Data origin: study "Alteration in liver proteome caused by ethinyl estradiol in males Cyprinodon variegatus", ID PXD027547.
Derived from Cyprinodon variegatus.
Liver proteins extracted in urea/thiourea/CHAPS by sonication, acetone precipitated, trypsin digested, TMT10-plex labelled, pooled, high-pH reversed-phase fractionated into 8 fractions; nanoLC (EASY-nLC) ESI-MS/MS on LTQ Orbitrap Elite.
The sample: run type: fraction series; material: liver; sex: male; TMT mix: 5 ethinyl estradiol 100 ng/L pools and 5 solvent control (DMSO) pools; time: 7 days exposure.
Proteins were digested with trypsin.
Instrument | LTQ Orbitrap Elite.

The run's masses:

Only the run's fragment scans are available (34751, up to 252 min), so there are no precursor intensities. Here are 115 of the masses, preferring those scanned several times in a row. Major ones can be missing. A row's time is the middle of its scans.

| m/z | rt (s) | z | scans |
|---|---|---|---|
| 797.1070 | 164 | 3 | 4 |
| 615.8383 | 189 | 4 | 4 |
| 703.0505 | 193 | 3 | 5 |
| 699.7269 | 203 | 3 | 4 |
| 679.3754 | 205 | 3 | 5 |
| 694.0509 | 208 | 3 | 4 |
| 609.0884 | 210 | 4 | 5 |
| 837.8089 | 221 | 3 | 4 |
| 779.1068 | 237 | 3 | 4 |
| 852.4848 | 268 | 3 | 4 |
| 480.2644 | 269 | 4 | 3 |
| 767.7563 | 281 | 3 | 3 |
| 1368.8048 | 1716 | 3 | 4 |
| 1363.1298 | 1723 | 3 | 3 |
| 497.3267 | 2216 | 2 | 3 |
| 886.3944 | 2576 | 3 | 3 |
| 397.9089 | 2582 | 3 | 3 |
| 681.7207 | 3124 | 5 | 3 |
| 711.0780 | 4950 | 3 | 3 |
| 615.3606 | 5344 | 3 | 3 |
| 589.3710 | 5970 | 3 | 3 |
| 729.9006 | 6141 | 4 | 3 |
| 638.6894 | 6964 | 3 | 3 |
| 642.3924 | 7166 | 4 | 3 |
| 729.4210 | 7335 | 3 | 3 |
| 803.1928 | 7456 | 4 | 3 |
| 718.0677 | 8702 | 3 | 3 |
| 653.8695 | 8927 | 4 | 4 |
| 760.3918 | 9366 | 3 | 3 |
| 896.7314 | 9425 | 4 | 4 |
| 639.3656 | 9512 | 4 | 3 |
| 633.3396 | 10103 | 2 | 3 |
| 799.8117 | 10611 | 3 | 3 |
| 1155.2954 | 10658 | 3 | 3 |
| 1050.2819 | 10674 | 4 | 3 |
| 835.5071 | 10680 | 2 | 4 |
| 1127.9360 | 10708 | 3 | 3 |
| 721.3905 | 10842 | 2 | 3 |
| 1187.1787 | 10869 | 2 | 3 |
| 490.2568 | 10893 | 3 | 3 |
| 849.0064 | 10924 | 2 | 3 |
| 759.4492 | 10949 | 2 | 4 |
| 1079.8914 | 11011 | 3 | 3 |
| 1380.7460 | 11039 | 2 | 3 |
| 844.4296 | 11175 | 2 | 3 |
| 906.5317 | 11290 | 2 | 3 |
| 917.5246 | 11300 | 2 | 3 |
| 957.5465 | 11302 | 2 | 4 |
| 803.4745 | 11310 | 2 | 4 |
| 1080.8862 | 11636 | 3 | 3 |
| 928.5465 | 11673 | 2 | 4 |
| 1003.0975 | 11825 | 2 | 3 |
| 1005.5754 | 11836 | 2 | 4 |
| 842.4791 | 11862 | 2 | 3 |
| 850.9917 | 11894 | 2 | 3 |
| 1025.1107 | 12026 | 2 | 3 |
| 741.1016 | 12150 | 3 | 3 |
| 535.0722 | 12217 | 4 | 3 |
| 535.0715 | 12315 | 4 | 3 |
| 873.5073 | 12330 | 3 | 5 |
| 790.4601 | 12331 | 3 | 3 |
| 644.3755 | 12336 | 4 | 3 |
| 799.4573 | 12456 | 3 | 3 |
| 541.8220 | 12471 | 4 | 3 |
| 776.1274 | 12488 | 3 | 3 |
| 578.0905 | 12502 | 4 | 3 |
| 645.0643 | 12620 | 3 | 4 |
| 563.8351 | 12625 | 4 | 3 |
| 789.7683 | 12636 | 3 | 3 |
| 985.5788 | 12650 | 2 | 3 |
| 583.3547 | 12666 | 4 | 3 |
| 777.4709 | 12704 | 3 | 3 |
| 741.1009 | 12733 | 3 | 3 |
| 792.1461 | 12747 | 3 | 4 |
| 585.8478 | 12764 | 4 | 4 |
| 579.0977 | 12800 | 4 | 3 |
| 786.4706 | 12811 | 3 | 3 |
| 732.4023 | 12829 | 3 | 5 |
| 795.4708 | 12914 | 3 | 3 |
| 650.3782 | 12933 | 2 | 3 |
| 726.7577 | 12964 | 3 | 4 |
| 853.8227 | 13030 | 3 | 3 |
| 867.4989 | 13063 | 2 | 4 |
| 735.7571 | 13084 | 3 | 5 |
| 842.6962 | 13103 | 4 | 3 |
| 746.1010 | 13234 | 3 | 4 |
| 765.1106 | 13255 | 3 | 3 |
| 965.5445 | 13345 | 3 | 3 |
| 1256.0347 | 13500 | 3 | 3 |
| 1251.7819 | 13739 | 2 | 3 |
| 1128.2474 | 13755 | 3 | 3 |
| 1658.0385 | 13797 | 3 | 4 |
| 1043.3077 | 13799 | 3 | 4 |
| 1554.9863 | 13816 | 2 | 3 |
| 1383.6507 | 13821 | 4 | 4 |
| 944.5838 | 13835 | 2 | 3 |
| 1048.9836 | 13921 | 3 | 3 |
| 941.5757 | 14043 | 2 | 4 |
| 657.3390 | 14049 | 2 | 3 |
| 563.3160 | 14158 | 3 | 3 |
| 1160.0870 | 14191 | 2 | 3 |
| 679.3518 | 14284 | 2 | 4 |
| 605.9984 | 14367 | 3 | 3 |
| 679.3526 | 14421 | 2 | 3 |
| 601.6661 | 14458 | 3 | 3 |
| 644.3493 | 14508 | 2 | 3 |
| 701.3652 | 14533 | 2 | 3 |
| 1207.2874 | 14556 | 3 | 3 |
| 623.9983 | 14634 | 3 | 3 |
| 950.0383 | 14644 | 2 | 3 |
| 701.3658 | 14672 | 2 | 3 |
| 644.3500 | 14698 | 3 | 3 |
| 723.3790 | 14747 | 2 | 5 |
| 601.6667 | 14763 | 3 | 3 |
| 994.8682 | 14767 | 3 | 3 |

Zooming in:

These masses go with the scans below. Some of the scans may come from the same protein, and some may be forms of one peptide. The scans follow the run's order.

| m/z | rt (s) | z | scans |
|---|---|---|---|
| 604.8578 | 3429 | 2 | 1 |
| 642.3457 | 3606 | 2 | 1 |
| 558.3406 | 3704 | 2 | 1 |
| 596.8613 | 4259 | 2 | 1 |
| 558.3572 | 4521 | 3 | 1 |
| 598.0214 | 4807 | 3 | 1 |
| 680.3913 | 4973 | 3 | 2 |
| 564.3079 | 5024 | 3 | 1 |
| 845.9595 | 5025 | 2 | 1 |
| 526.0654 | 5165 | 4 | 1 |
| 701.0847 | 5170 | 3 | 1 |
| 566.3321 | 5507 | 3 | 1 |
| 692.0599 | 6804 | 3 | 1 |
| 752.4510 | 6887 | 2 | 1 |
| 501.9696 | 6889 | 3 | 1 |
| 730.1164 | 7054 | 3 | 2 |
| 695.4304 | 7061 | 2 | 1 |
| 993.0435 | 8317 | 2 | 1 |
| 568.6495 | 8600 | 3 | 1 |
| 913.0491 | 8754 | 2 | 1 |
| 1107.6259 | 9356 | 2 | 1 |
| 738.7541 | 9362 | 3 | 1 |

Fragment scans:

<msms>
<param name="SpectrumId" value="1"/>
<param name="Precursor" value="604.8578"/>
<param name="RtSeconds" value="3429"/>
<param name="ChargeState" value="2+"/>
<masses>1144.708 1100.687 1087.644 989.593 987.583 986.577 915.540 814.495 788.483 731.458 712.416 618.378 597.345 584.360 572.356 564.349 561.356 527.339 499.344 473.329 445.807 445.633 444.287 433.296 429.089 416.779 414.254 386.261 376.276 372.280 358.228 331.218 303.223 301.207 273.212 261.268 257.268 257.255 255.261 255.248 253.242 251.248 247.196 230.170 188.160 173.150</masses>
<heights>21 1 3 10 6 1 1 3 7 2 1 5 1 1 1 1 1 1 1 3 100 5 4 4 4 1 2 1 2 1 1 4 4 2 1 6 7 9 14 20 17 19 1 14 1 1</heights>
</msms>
Proposed sequence: [+229.1629]-TM[+15.9949]IGQGK[+229.1629] (probable, 90%)
From: Multifunctional fusion protein (A0A3Q2EDG7)
Peak identities: 230.170 tag ion, 618.378 y4, 303.223 a1, 433.296 y2, 331.218 b1, 814.495 y6-CH4SO, 376.276 y1, 731.458 y5, 414.254 b2-CH4SO, 527.339 b3-CH4SO, 584.360 b4-CH4SO, 561.356 y3, 712.416 b5-CH4SO

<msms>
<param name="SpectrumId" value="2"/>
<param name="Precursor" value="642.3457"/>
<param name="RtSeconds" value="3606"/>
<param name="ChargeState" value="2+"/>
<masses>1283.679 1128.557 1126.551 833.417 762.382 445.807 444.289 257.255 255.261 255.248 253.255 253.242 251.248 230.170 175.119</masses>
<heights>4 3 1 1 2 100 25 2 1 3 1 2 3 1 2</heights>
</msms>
Proposed sequence: [+229.1629]-ESTNTALYR (probable, 90%)
From: Multifunctional fusion protein (A0A3Q2EDG7)
Peak identities: 1283.679 precursor, 175.119 y1, 762.382 b5, 833.417 b6, 230.170 tag ion

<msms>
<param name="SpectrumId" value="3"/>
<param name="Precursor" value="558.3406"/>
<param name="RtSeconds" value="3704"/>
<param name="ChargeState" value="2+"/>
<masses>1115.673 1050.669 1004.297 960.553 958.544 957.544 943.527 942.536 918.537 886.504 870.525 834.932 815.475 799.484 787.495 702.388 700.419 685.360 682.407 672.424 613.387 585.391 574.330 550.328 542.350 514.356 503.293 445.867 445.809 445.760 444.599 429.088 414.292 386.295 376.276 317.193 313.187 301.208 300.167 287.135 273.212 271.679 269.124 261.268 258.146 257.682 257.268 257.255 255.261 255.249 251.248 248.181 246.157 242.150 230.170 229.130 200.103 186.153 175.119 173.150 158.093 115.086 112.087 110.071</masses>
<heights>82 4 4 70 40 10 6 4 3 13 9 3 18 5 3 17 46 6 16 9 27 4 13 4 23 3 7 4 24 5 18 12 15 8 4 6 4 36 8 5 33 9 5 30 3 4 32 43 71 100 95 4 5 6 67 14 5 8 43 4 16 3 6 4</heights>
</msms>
Proposed sequence: [+229.1629]-AIQASVAAR (secure, 99%)
From: Multifunctional fusion protein (A0A3Q2EDG7)
Peak identities: 1115.673 precursor, 230.170 tag ion, 700.419 b5, 175.119 y1, 301.208 b1, 273.212 a1, 613.387 b4, 542.350 b3, 815.475 y8, 702.388 y7, 682.407 b5-H2O, 158.093 y1-NH3, 414.292 b2, 229.130 y2-NH3, 574.330 y6, 672.424 a5, 870.525 b7, 386.295 a2, 300.167 y3-NH3, 503.293 y5, 317.193 y3, 242.150 internal-VAA, 685.360 y7-NH3, 112.087 immonium R-NH3, 799.484 b6, 246.157 y2, 287.135 internal-QAS, 269.124 internal-QAS-H2O, 313.187 internal-IQA, 585.391 a4, 258.146 internal-ASV, 514.356 a3

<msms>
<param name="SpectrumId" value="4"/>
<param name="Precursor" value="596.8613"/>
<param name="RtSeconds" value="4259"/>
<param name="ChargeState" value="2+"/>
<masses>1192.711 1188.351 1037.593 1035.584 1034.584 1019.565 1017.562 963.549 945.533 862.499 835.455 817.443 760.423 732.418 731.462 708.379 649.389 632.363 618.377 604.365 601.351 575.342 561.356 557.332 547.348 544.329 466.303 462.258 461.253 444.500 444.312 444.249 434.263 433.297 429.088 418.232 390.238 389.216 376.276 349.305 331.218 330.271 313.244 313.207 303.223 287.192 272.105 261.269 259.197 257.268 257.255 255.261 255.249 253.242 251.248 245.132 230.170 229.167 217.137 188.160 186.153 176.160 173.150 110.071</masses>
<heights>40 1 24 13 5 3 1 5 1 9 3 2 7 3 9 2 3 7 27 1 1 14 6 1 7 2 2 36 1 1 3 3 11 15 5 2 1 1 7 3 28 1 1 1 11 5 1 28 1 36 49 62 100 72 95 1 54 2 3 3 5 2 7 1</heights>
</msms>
Relative to scan 1, the neutral mass is about 15.99 Da lighter. Recurring here: that scan's b1, y1, y2, y3, y4 and y5.
Proposed sequence: [+229.1629]-TMIGQGK[+229.1629] (secure, 99%)
From: Multifunctional fusion protein (A0A3Q2EDG7)
Peak identities: 230.170 tag ion, 1192.711 precursor, 462.258 b2, 331.218 b1, 618.377 y4, 433.297 y2, 575.342 b3, 303.223 a1, 434.263 a2, 862.499 y6, 731.462 y5, 760.423 b5, 376.276 y1, 632.363 b4, 547.348 a3, 561.356 y3, 444.249 b2-H2O, 817.443 b6, 544.329 y3-NH3, 604.365 a4, 601.351 y4-NH3, 557.332 b3-H2O

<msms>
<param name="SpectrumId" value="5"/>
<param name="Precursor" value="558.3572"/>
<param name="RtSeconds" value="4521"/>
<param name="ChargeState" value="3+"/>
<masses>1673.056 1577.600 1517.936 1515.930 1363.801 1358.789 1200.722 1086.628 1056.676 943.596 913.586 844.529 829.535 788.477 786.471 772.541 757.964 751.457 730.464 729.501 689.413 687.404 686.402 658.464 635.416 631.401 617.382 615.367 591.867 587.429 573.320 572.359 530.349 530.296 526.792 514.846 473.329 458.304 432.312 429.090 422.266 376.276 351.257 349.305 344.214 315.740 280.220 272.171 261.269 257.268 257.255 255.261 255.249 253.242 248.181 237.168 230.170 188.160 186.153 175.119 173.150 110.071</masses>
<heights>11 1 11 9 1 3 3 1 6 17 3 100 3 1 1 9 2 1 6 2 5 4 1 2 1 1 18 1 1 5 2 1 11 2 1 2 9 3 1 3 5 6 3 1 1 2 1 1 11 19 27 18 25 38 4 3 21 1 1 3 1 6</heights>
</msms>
Proposed sequence: [+229.1629]-K[+229.1629]AADVISGPK[+229.1629] (secure, 99%)
From: Multifunctional fusion protein (A0A3Q2EDG7)
Peak identities: 844.529 b4, 230.170 tag ion, 617.382 y4, 943.596 b5, 1673.056 precursor, 530.349 y3, 473.329 y2, 1056.676 b6, 730.464 y5, 376.276 y1, 587.429 b1, 829.535 y6, 237.168 y2++, 1200.722 b8, 658.464 b2, 729.501 b3, 572.359 b7++, 591.867 b8-H2O++, 1086.628 y9

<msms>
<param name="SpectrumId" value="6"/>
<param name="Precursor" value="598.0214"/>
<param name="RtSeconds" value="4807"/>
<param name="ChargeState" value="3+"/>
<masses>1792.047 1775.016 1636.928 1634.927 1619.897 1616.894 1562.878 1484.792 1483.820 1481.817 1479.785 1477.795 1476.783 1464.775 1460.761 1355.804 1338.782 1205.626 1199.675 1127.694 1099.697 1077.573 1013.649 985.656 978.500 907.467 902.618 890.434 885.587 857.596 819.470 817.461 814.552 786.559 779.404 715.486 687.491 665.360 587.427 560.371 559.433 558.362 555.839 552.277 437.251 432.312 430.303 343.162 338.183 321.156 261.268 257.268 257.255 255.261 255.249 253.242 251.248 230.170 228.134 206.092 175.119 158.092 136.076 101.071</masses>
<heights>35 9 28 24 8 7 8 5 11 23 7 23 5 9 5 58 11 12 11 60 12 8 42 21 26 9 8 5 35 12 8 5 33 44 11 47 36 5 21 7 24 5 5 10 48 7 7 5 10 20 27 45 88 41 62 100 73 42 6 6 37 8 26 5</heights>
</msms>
Proposed sequence: [+229.1629]-K[+229.1629]QVAQNLDVYR (secure, 99%)
From: Multifunctional fusion protein (A0A3Q2EDG7)
Peak identities: 1127.694 b6, 1355.804 b8, 437.251 y3, 715.486 b2, 786.559 a3, 1013.649 b5, 230.170 tag ion, 175.119 y1, 687.491 a2, 1792.047 precursor, 885.587 b4, 814.552 b3, 978.500 y8, 136.076 immonium Y, 559.433 a1, 587.427 b1, 985.656 a5, 321.156 y2-NH3, 1099.697 a6, 1205.626 y10, 857.596 a4, 1338.782 b8-NH3, 779.404 y6, 552.277 y4, 338.183 y2, 907.467 y7, 1077.573 y9, 158.092 y1-NH3, 228.134 internal-QV, 343.162 internal-NLD, 555.839 b6-NH3++, 101.071 immonium Q, 665.360 y5, 890.434 y7-NH3

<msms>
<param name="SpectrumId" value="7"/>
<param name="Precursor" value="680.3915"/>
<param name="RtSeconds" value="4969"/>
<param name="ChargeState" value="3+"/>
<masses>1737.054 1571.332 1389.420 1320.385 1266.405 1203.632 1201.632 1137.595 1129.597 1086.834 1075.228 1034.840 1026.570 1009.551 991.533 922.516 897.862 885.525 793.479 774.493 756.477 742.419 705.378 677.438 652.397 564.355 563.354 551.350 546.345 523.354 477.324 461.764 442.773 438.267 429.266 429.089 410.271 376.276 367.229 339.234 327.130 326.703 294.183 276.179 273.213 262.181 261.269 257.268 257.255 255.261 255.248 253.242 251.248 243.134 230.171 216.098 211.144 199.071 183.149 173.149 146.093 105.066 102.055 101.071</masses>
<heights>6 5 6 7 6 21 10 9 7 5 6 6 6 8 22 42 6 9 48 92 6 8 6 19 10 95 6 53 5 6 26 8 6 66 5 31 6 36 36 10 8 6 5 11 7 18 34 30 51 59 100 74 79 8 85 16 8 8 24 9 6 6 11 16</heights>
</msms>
Proposed sequence: [+229.1629]-HAIELESQQPISTK[+229.1629] (secure, 99%)
From: Multifunctional fusion protein (A0A3Q2EDG7)
Peak identities: 564.355 y3, 774.493 y5, 230.171 tag ion, 438.267 b2, 551.350 b3, 793.479 b5, 922.516 b6, 376.276 y1, 367.229 b1, 477.324 y2, 183.149 internal-PI-CO, 991.533 b7-H2O, 677.438 y4, 101.071 immonium Q, 216.098 internal-SQ, 102.055 immonium E, 276.179 b3++, 339.234 a1, 885.525 y6-NH3, 243.134 internal-IE, 1009.551 b7, 461.764 b6++, 211.144 internal-PI, 410.271 a2, 523.354 a3, 442.773 y6-H2O++, 756.477 y5-H2O, 546.345 y3-H2O

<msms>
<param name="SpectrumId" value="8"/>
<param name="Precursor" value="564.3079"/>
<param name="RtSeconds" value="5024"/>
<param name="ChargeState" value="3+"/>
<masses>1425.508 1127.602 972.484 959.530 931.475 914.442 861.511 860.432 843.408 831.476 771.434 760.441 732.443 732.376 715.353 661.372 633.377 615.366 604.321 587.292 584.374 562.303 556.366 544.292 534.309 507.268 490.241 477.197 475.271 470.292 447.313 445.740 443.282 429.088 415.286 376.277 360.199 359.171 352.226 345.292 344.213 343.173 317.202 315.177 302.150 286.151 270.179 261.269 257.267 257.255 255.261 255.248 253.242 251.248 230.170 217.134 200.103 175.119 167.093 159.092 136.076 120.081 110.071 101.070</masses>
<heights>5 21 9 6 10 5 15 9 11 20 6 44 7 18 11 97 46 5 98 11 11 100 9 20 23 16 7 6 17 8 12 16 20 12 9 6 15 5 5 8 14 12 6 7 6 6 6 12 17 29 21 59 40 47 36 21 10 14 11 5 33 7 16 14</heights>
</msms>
Proposed sequence: [+229.1629]-STGSVVAQQPFGGAR (secure, 99%)
From: Multifunctional fusion protein (A0A3Q2EDG7)
Peak identities: 562.303 b4, 604.321 y6, 661.372 b5, 633.377 a5, 760.441 b6, 230.170 tag ion, 534.309 a4, 544.292 b4-H2O, 831.476 b7, 732.376 y7, 475.271 b3, 507.268 y5, 360.199 y4, 175.119 y1, 101.070 immonium Q, 343.173 y4-NH3, 715.353 y7-NH3, 587.292 y6-NH3, 843.408 y8-NH3, 200.103 internal-AQ, 931.475 y9, 860.432 y8, 732.443 a6, 120.081 immonium F, 490.241 y5-NH3, 317.202 b1, 302.150 internal-PFG, 959.530 b8, 286.151 y3-NH3, 270.179 internal-VVA, 914.442 y9-NH3, 359.171 internal-PFGG

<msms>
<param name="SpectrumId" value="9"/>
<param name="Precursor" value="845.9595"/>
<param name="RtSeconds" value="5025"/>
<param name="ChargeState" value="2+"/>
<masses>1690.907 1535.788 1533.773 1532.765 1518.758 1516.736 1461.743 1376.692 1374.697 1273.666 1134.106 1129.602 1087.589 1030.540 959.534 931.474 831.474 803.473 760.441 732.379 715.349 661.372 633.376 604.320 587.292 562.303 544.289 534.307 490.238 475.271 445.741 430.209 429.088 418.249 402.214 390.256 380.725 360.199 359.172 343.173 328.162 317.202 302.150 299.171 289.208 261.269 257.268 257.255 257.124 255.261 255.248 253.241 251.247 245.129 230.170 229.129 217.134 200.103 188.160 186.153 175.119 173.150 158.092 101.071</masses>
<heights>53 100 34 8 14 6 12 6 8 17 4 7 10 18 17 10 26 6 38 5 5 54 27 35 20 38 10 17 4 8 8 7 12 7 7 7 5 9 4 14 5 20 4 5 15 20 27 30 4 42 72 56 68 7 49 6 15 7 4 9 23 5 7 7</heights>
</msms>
The same neutral mass as scan 8, at another charge and at about the same time. Recurring here: that scan's b6, b7, b8, y1, y4, y6, y7 and y9.
Proposed sequence: [+229.1629]-STGSVVAQQPFGGAR (secure, 99%)
From: Multifunctional fusion protein (A0A3Q2EDG7)
Peak identities: 661.372 b5, 1690.907 precursor, 230.170 tag ion, 562.303 b4, 760.441 b6, 604.320 y6, 633.376 a5, 831.474 b7, 175.119 y1, 317.202 b1, 587.292 y6-NH3, 1030.540 y10, 959.534 b8, 1273.666 y13, 534.307 a4, 289.208 a1, 343.173 y4-NH3, 544.289 b4-H2O, 1087.589 b9, 931.474 y9, 360.199 y4, 475.271 b3, 158.092 y1-NH3, 1129.602 y11, 430.209 internal-QPFG, 390.256 a2, 101.071 immonium Q, 418.249 b2, 229.129 y2-NH3, 715.349 y7-NH3, 328.162 internal-AQQ, 732.379 y7, 299.171 internal-VAQ, 359.172 internal-PFGG, 302.150 internal-PFG, 490.238 y5-NH3

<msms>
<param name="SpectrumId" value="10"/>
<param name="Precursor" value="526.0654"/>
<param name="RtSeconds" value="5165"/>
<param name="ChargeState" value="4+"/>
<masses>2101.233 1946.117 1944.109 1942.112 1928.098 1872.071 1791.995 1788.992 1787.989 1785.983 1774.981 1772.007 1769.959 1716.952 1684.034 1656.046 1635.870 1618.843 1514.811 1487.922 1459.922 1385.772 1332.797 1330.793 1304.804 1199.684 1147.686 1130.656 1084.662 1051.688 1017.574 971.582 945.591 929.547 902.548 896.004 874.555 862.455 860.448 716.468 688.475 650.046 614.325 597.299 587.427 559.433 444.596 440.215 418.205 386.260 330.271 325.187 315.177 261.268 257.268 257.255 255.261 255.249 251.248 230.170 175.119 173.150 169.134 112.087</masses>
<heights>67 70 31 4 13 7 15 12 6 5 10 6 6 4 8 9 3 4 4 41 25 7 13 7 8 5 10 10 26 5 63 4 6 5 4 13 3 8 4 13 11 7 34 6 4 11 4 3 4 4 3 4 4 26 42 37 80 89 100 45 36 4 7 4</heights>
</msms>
Proposed sequence: [+229.1629]-K[+229.1629]EWDLK[+229.1629]PVQDR (secure, 99%)
From: Multifunctional fusion protein (A0A3Q2EDG7)
Peak identities: 2101.233 precursor, 1017.574 b4, 230.170 tag ion, 1487.922 b6, 175.119 y1, 614.325 y5, 1084.662 y7, 1459.922 a6, 716.468 b2, 559.433 a1, 688.475 a2, 1130.656 b5, 1656.046 a8, 1684.034 b8, 1385.772 y9, 597.299 y5-NH3, 1199.684 y8, 971.582 y6, 587.427 b1, 325.187 internal-PVQ, 418.205 y3, 112.087 immonium R-NH3, 902.548 b3, 1514.811 y10, 874.555 a3, 440.215 internal-PVQD

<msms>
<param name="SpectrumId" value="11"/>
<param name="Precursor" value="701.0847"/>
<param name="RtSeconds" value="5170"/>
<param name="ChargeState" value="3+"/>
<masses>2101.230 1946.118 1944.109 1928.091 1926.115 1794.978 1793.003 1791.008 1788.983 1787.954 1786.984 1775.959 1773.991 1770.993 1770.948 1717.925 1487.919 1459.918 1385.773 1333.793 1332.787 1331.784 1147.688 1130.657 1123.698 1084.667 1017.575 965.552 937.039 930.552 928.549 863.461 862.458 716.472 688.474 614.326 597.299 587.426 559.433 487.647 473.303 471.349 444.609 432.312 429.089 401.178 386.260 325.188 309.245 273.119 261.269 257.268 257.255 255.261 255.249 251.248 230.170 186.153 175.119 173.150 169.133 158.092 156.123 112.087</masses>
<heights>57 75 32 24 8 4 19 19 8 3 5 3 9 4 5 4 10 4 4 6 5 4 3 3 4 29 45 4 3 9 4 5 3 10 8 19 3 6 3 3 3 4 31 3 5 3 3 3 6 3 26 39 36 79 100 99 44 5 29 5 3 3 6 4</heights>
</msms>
Same neutral mass as scan 10, at another charge and at about the same time. Recurring here: scan 10's b2, b4, b5, b6, y1, y5, y7 and y9.
Proposed sequence: [+229.1629]-K[+229.1629]EWDLK[+229.1629]PVQDR (secure, 99%)
From: Multifunctional fusion protein (A0A3Q2EDG7)
Peak identities: 2101.230 precursor, 1017.575 b4, 230.170 tag ion, 175.119 y1, 1084.667 y7, 614.326 y5, 716.472 b2, 1487.919 b6, 688.474 a2, 587.426 b1, 1459.918 a6, 112.087 immonium R-NH3, 1385.773 y9, 1130.657 b5, 158.092 y1-NH3, 559.433 a1, 401.178 y3-NH3, 597.299 y5-NH3, 273.119 y2-NH3

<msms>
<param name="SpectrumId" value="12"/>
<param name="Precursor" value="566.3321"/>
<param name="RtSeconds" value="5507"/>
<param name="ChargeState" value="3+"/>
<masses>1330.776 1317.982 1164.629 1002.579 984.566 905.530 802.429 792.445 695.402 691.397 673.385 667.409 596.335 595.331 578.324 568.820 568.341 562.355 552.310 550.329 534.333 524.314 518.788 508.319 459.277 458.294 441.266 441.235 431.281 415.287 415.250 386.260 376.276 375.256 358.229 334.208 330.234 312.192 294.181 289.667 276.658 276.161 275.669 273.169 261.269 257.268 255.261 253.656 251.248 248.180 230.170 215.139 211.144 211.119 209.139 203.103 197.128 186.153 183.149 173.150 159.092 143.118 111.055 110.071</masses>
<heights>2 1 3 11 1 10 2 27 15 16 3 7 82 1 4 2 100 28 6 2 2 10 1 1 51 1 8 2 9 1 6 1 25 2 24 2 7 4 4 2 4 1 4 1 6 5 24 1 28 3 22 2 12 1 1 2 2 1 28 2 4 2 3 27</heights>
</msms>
Proposed sequence: [+229.1629]-QTHVPLTEWK[+229.1629] (secure, 99%)
From: Multifunctional fusion protein (A0A3Q2EDG7)
Peak identities: 568.341 a3, 596.335 b3, 459.277 b2, 183.149 internal-PL-CO, 562.355 y2, 110.071 immonium H, 376.276 y1, 358.229 b1, 230.170 tag ion, 691.397 y3, 695.402 b4, 211.144 internal-PL, 1002.579 y6, 431.281 a2, 441.266 b2-H2O, 330.234 a1, 667.409 a4, 159.092 immonium W, 578.324 b3-H2O, 312.192 internal-PLT, 294.181 internal-PLT-H2O, 673.385 y3-H2O, 289.667 b3-H2O++, 441.235 internal-PLTE, 197.128 internal-VP, 215.139 internal-LT, 984.566 y6-H2O, 273.169 y2-NH3++

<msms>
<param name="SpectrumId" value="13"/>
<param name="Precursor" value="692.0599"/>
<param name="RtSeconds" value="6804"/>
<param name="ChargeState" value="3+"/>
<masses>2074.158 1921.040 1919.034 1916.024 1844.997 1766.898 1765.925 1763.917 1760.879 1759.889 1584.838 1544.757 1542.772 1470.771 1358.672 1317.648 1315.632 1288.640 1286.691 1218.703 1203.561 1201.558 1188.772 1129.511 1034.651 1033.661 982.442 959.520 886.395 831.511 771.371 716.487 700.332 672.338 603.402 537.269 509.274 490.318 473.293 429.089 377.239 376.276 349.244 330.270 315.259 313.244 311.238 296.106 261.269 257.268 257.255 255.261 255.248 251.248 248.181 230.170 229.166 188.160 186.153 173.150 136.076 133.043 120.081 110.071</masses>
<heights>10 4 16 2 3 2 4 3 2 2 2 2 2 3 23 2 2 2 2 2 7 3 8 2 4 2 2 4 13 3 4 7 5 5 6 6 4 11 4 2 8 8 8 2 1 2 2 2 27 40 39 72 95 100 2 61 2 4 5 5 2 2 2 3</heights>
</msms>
Proposed sequence: [+229.1629]-FC[+57.0215]YADK[+229.1629]DLINK[+229.1629] (secure, 99%)
From: Multifunctional fusion protein (A0A3Q2EDG7)
Peak identities: 230.170 tag ion, 1358.672 b7, 886.395 b5, 490.318 y2, 2074.158 precursor, 349.244 a1, 1188.772 y6, 376.276 y1, 377.239 b1, 716.487 y4, 537.269 b2, 603.402 y3, 700.332 b3, 672.338 a3, 509.274 a2, 771.371 b4, 473.293 y2-NH3, 831.511 y5, 133.043 immonium C(cam), 120.081 immonium F, 136.076 immonium Y, 1584.838 b9

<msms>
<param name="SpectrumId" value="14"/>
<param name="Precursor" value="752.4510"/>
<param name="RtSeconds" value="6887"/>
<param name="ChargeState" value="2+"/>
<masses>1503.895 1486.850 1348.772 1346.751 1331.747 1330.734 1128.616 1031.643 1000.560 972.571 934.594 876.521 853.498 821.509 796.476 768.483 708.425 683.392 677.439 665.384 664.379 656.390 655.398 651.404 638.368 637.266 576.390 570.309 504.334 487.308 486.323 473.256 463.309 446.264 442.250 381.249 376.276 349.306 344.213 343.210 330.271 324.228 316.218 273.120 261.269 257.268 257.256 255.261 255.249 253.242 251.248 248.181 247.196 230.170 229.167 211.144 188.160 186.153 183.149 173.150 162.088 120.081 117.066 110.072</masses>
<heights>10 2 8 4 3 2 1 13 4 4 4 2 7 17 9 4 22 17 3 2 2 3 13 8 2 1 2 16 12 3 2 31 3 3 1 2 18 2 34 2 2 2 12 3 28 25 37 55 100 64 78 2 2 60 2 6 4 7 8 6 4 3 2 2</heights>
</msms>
Proposed sequence: [+229.1629]-NEPILGFQK[+229.1629] (secure, 99%)
From: Multifunctional fusion protein (A0A3Q2EDG7)
Peak identities: 230.170 tag ion, 344.213 b1, 473.256 b2, 708.425 y4, 376.276 y1, 683.392 b4, 821.509 y5, 570.309 b3, 655.398 a4, 1031.643 y7, 504.334 y2, 316.218 a1, 1503.895 precursor, 796.476 b5, 651.404 y3, 853.498 b6, 768.483 a5, 972.571 a7, 1000.560 b7, 934.594 y6, 487.308 y2-NH3, 120.081 immonium F, 324.228 internal-PIL, 665.384 b4-H2O, 381.249 internal-PILG, 486.323 y2-H2O, 1128.616 b8

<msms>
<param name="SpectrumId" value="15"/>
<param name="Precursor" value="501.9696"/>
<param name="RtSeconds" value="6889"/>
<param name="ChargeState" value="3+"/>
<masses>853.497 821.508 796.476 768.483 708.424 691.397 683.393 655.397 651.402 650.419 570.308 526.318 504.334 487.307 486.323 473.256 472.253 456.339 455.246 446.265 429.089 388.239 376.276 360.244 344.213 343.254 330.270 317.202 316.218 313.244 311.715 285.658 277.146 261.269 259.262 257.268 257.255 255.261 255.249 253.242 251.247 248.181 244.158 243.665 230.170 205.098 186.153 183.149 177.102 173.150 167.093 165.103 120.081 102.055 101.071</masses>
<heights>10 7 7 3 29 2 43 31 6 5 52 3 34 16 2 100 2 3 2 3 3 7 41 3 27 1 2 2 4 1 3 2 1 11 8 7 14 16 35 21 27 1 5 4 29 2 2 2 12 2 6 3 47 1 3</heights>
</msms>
The same neutral mass as scan 14, at another charge and at about the same time. Recurring here: that scan's b4, b5, b6, y1, y2, y3, y4 and y5.
Proposed sequence: [+229.1629]-NEPILGFQK[+229.1629] (secure, 99%)
From: Multifunctional fusion protein (A0A3Q2EDG7)
Peak identities: 473.256 b2, 570.308 b3, 120.081 immonium F, 683.393 b4, 376.276 y1, 504.334 y2, 655.397 a4, 230.170 tag ion, 708.424 y4, 344.213 b1, 487.307 y2-NH3, 177.102 internal-GF-CO, 853.497 b6, 796.476 b5, 821.508 y5, 651.402 y3, 244.158 y2-NH3++, 316.218 a1, 101.071 immonium Q, 768.483 a5, 691.397 y4-NH3, 486.323 y2-H2O, 455.246 b2-H2O, 205.098 internal-GF, 102.055 immonium E

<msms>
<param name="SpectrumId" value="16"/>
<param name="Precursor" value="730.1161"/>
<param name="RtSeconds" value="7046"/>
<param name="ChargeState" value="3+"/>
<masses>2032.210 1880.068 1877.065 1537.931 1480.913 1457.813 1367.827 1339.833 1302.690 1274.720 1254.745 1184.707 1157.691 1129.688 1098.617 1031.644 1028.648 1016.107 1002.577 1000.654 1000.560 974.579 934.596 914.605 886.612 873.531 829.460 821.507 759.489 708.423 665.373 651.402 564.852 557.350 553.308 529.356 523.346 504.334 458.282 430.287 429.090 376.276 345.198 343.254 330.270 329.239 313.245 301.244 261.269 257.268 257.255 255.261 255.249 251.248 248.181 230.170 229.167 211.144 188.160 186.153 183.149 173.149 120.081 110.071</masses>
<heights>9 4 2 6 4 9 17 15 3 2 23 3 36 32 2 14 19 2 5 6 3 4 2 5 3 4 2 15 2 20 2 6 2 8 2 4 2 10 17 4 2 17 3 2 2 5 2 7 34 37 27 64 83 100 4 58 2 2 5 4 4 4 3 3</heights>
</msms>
Compared with scan 14, this peptide measures about 684.44 Da heavier. The peaks in common include scan 14's y1, y2, y3, y4, y5, y6 and y7. Moved by the same mass: that scan's b1 to 1028.648 (b5 here), b2 to 1157.691 (b6 here), b3 to 1254.745 (b7 here), b4 to 1367.827 (b8 here), b5 to 1480.913 (b9 here).
Proposed sequence: [+229.1629]-VEVK[+229.1629]NEPILGFQK[+229.1629] (secure, 99%)
From: Multifunctional fusion protein (A0A3Q2EDG7)
Peak identities: 230.170 tag ion, 1157.691 b6, 1254.745 b7, 708.423 y4, 1028.648 b5, 1367.827 b8, 376.276 y1, 458.282 b2, 1339.833 a8, 821.507 y5, 1031.644 y7, 504.334 y2, 557.350 b3, 301.244 a1, 651.402 y3, 1000.654 a5, 1537.931 b10, 329.239 b1, 914.605 b4, 430.287 a2, 1480.913 b9, 529.356 a3, 120.081 immonium F, 886.612 a4, 1274.720 y9, 934.596 y6

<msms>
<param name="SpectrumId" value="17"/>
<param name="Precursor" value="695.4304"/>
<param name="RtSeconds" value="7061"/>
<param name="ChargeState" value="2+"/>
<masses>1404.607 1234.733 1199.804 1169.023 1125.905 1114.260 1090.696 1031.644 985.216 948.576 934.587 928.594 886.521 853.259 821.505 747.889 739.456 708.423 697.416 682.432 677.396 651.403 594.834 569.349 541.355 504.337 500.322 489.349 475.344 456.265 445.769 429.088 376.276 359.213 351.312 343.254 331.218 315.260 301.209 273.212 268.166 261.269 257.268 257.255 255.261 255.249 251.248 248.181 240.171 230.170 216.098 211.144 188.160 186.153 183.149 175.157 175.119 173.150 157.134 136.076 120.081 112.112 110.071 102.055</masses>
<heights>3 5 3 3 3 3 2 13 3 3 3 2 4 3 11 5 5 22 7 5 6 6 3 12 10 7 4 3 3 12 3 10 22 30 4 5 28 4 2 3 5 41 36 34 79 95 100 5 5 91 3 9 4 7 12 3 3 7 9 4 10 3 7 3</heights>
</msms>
Relative to scan 15, this peptide measures about 114.04 Da lighter. The peaks in common include scan 15's y1, y2, y3, y4 and y5. Shifted by that mass: that scan's b2 to 359.213 (b1 here), b3 to 456.265 (b2 here), b4 to 569.349 (b3 here), b5 to 682.432 (b4 here), b6 to 739.456 (b5 here).
Proposed sequence: [+229.1629]-EPILGFQK[+229.1629] (secure, 99%)
From: Multifunctional fusion protein (A0A3Q2EDG7)
Peak identities: 230.170 tag ion, 359.213 b1, 331.218 a1, 708.423 y4, 376.276 y1, 1031.644 y7, 569.349 b3, 456.265 b2, 821.505 y5, 541.355 a3, 120.081 immonium F, 504.337 y2, 651.403 y3, 739.456 b5, 682.432 b4, 886.521 b6, 934.587 y6, 102.055 immonium E

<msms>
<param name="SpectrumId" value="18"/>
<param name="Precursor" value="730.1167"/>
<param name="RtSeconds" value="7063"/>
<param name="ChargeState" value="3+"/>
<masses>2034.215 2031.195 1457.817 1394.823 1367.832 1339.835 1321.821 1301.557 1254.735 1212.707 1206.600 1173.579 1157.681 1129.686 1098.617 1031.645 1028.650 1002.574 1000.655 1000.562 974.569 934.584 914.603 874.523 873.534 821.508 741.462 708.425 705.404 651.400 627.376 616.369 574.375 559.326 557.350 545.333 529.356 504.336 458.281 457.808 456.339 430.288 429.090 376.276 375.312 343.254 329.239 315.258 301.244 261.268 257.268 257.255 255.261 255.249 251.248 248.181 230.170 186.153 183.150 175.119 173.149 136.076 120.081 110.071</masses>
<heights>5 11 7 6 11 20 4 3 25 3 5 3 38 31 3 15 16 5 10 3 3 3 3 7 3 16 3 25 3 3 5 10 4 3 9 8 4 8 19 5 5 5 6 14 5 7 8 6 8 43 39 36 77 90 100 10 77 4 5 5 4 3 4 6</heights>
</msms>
The same precursor as scan 16 and at about the same time. Shared peaks include that scan's b8, y1, y2, y3, y4, y5, y6 and y7.
Proposed sequence: [+229.1629]-VEVK[+229.1629]NEPILGFQK[+229.1629] (secure, 99%)
From: Multifunctional fusion protein (A0A3Q2EDG7)
Peak identities: 230.170 tag ion, 1157.681 b6, 1254.735 b7, 708.425 y4, 1339.835 a8, 458.281 b2, 821.508 y5, 1028.650 b5, 1031.645 y7, 376.276 y1, 1367.832 b8, 1000.655 a5, 557.350 b3, 504.336 y2, 301.244 a1, 329.239 b1, 430.288 a2, 457.808 b4++, 120.081 immonium F, 529.356 a3, 651.400 y3, 914.603 b4, 934.584 y6

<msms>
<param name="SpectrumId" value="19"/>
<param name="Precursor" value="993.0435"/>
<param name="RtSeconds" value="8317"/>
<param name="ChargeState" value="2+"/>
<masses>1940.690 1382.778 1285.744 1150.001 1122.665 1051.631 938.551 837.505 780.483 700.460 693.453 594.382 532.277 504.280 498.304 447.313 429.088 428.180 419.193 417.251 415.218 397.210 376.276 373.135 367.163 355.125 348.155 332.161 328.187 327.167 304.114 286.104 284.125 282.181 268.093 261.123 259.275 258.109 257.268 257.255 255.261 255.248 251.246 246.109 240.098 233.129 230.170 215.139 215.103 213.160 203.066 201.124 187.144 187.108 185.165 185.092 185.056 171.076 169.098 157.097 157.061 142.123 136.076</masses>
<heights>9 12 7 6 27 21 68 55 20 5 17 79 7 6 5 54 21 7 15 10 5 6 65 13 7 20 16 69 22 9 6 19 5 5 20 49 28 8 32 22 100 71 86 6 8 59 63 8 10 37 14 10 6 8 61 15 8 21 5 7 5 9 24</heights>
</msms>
Proposed sequence: LVDSTSPYALTGSVFAK[+229.1629] (secure, 99%)
From: Multifunctional fusion protein (A0A3Q2EDG7)
Peak identities: 594.382 y3, 332.161 internal-PYA, 938.551 y7, 376.276 y1, 230.170 tag ion, 185.165 a2, 837.505 y6, 447.313 y2, 213.160 b2, 1122.665 y9, 136.076 immonium Y, 328.187 b3, 1051.631 y8, 780.483 y5, 286.104 internal-DST-H2O, 693.453 y4, 348.155 internal-SPY, 419.193 internal-SPYA, 1382.778 y11, 1285.744 y10, 246.109 internal-TGS, 397.210 b4-H2O, 304.114 internal-DST, 415.218 b4

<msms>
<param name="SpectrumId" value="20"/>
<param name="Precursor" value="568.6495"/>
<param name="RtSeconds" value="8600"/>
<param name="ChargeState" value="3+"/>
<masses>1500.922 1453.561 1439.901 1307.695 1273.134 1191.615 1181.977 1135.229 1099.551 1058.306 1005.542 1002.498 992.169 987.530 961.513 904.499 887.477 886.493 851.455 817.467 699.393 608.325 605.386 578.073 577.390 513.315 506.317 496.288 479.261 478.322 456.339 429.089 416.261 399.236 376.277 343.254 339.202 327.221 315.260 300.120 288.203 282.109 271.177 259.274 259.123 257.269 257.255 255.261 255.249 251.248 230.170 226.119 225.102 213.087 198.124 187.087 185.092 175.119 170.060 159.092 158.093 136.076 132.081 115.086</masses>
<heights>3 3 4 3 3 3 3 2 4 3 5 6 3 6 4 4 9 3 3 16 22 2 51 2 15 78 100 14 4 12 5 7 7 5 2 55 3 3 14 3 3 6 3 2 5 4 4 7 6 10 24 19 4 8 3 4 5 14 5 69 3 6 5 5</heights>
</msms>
Proposed sequence: [+229.1629]-LYVPDSTWPQIR (secure, 99%)
From: Multifunctional fusion protein (A0A3Q2EDG7)
Peak identities: 506.317 b2, 513.315 y4, 159.092 immonium W, 343.254 b1, 605.386 b3, 230.170 tag ion, 699.393 y5, 226.119 internal-PQ, 817.467 b5, 577.390 a3, 496.288 y4-NH3, 315.260 a1, 175.119 y1, 478.322 a2, 887.477 y7, 213.087 internal-PD, 416.261 y3, 1002.498 y8, 136.076 immonium Y, 987.530 b7-H2O, 282.109 internal-PDS-H2O, 399.236 y3-NH3, 1005.542 b7, 185.092 internal-PD-CO, 1099.551 y9, 904.499 b6, 886.493 b6-H2O, 288.203 y2, 158.093 y1-NH3, 339.202 internal-PQI, 1191.615 b8, 271.177 y2-NH3, 300.120 internal-PDS, 198.124 internal-PQ-CO

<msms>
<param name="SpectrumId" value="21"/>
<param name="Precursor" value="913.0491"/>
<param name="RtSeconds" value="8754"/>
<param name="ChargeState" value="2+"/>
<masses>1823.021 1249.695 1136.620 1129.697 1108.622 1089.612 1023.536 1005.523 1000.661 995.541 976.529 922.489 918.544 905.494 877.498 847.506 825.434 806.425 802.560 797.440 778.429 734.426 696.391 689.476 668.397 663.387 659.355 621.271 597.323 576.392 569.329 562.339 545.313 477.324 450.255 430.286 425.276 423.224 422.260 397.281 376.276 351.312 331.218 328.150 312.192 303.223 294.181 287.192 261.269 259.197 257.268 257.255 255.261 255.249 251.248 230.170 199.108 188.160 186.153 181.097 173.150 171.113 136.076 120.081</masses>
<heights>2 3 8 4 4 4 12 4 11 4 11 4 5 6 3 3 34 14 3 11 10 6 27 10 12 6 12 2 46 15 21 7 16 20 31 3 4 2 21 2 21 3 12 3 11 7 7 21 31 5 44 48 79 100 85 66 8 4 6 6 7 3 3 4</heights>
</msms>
Proposed sequence: [+229.1629]-GYFVEPTIIVTK[+229.1629] (secure, 99%)
From: Multifunctional fusion protein (A0A3Q2EDG7)
Peak identities: 230.170 tag ion, 597.323 b3, 825.434 b5, 450.255 b2, 696.391 b4, 422.260 a2, 376.276 y1, 569.329 a3, 287.192 b1, 477.324 y2, 576.392 y3, 1023.536 b7, 668.397 a4, 1000.661 y7, 797.440 a5, 312.192 internal-PTI, 689.476 y4, 1136.620 b8, 294.181 internal-PTI-H2O, 259.197 a1, 425.276 internal-PTII, 120.081 immonium F, 1005.523 b7-H2O, 995.541 a7, 922.489 b6, 1108.622 a8, 1129.697 y8, 1249.695 b9, 802.560 y5, 328.150 internal-EPT, 136.076 immonium Y

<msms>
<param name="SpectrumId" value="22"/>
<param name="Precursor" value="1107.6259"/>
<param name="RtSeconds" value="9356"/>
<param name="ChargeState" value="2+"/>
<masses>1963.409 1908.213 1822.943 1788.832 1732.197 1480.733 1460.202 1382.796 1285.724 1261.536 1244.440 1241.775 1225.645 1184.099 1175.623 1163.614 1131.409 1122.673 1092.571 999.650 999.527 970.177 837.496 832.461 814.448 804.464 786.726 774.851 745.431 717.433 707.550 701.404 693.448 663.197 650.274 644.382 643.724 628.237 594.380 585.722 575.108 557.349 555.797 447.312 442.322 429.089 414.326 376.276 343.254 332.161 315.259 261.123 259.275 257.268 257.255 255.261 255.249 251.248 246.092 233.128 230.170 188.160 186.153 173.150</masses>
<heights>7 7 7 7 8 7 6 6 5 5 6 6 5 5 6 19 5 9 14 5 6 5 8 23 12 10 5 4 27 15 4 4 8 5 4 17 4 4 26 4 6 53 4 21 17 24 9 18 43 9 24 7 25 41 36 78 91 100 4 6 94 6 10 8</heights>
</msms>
Against scan 19, the neutral mass is about 229.16 Da heavier. Shared peaks include that scan's y1, y2, y3, y4, y6, y9, y10 and y11. Moved by the same mass: scan 19's b2 to 442.322, b3 to 557.349, b4 to 644.382.
Proposed sequence: [+229.1629]-LVDSTSPYALTGSVFAK[+229.1629] (secure, 99%)
From: Multifunctional fusion protein (A0A3Q2EDG7)
Peak identities: 230.170 tag ion, 557.349 b3, 343.254 b1, 745.431 b5, 594.380 y3, 315.259 a1, 832.461 b6, 447.312 y2, 1163.614 b9, 376.276 y1, 644.382 b4, 442.322 b2, 717.433 a5, 1092.571 b8, 814.448 b6-H2O, 804.464 a6, 332.161 internal-PYA, 1122.673 y9, 414.326 a2, 837.496 y6, 693.448 y4, 1382.796 y11, 1285.724 y10

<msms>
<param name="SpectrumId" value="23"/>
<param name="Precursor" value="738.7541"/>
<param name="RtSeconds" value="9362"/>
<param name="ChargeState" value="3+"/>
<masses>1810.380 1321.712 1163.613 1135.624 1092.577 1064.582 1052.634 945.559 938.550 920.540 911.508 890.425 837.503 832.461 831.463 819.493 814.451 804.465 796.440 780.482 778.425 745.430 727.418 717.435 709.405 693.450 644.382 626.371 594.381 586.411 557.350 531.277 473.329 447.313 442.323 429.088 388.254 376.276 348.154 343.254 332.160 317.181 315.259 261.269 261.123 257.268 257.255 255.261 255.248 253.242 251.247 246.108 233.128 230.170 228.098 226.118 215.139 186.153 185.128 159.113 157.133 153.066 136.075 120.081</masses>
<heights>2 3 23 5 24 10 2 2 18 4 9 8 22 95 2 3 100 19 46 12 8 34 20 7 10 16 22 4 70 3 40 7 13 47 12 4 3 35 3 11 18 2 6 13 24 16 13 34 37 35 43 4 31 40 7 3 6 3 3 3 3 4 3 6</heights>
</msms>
The same neutral mass as scan 22, in a different charge state and at about the same time. Recurring here: that scan's b6, b8, b9, y1, y2, y3, y4 and y6.
Proposed sequence: [+229.1629]-LVDSTSPYALTGSVFAK[+229.1629] (secure, 99%)
From: Multifunctional fusion protein (A0A3Q2EDG7)
Peak identities: 814.451 b6-H2O, 832.461 b6, 594.381 y3, 447.313 y2, 230.170 tag ion, 557.350 b3, 376.276 y1, 745.430 b5, 233.128 internal-PY-CO, 261.123 internal-PY, 1092.577 b8, 1163.613 b9, 644.382 b4, 837.503 y6, 727.418 b5-H2O, 804.465 a6, 938.550 y7, 332.160 internal-PYA, 693.450 y4, 442.323 b2, 780.482 y5, 343.254 b1, 1064.582 a8, 911.508 b7-H2O, 228.098 internal-TGS-H2O, 717.435 a5, 315.259 a1, 120.081 immonium F, 215.139 internal-LT, 1135.624 a9, 246.108 internal-TGS, 920.540 y7-H2O, 626.371 b4-H2O, 136.075 immonium Y, 348.154 internal-SPY, 157.133 internal-AL-CO, 819.493 y6-H2O, 185.128 internal-AL

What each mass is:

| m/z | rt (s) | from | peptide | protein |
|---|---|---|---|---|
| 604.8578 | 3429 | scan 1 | [+229.1629]-TM[+15.9949]IGQGK[+229.1629] | Multifunctional fusion protein (A0A3Q2EDG7) |
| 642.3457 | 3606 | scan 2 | [+229.1629]-ESTNTALYR | Multifunctional fusion protein (A0A3Q2EDG7) |
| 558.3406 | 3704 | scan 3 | [+229.1629]-AIQASVAAR | Multifunctional fusion protein (A0A3Q2EDG7) |
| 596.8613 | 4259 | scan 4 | [+229.1629]-TMIGQGK[+229.1629] | Multifunctional fusion protein (A0A3Q2EDG7) |
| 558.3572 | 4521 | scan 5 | [+229.1629]-K[+229.1629]AADVISGPK[+229.1629] | Multifunctional fusion protein (A0A3Q2EDG7) |
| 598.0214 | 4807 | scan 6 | [+229.1629]-K[+229.1629]QVAQNLDVYR | Multifunctional fusion protein (A0A3Q2EDG7) |
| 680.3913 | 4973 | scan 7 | [+229.1629]-HAIELESQQPISTK[+229.1629] | Multifunctional fusion protein (A0A3Q2EDG7) |
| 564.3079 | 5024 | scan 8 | [+229.1629]-STGSVVAQQPFGGAR | Multifunctional fusion protein (A0A3Q2EDG7) |
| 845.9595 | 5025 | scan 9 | [+229.1629]-STGSVVAQQPFGGAR | Multifunctional fusion protein (A0A3Q2EDG7) |
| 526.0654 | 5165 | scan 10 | [+229.1629]-K[+229.1629]EWDLK[+229.1629]PVQDR | Multifunctional fusion protein (A0A3Q2EDG7) |
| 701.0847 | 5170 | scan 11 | [+229.1629]-K[+229.1629]EWDLK[+229.1629]PVQDR | Multifunctional fusion protein (A0A3Q2EDG7) |
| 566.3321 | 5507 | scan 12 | [+229.1629]-QTHVPLTEWK[+229.1629] | Multifunctional fusion protein (A0A3Q2EDG7) |
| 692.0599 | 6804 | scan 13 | [+229.1629]-FC[+57.0215]YADK[+229.1629]DLINK[+229.1629] | Multifunctional fusion protein (A0A3Q2EDG7) |
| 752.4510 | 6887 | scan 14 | [+229.1629]-NEPILGFQK[+229.1629] | Multifunctional fusion protein (A0A3Q2EDG7) |
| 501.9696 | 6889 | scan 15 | [+229.1629]-NEPILGFQK[+229.1629] | Multifunctional fusion protein (A0A3Q2EDG7) |
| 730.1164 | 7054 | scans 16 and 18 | [+229.1629]-VEVK[+229.1629]NEPILGFQK[+229.1629] | Multifunctional fusion protein (A0A3Q2EDG7) |
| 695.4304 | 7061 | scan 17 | [+229.1629]-EPILGFQK[+229.1629] | Multifunctional fusion protein (A0A3Q2EDG7) |
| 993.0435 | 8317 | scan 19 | LVDSTSPYALTGSVFAK[+229.1629] | Multifunctional fusion protein (A0A3Q2EDG7) |
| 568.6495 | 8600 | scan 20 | [+229.1629]-LYVPDSTWPQIR | Multifunctional fusion protein (A0A3Q2EDG7) |
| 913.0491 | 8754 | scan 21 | [+229.1629]-GYFVEPTIIVTK[+229.1629] | Multifunctional fusion protein (A0A3Q2EDG7) |
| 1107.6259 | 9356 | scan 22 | [+229.1629]-LVDSTSPYALTGSVFAK[+229.1629] | Multifunctional fusion protein (A0A3Q2EDG7) |
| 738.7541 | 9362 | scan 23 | [+229.1629]-LVDSTSPYALTGSVFAK[+229.1629] | Multifunctional fusion protein (A0A3Q2EDG7) |

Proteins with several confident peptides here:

- Scans 1, 2, 3, 4, 5, 6, 7, 8, 9, 10, 11, 12, 13, 14, 15, 16, 17, 18, 19, 20, 21, 22 and 23: 16 peptides of Multifunctional fusion protein (A0A3Q2EDG7). These scans cover residues 23-35, 87-117, 123-132, 140-146, 169-191, 289-299, 347-358, 419-430, 462-478, 503-517 and 542-551 of its 556 residues.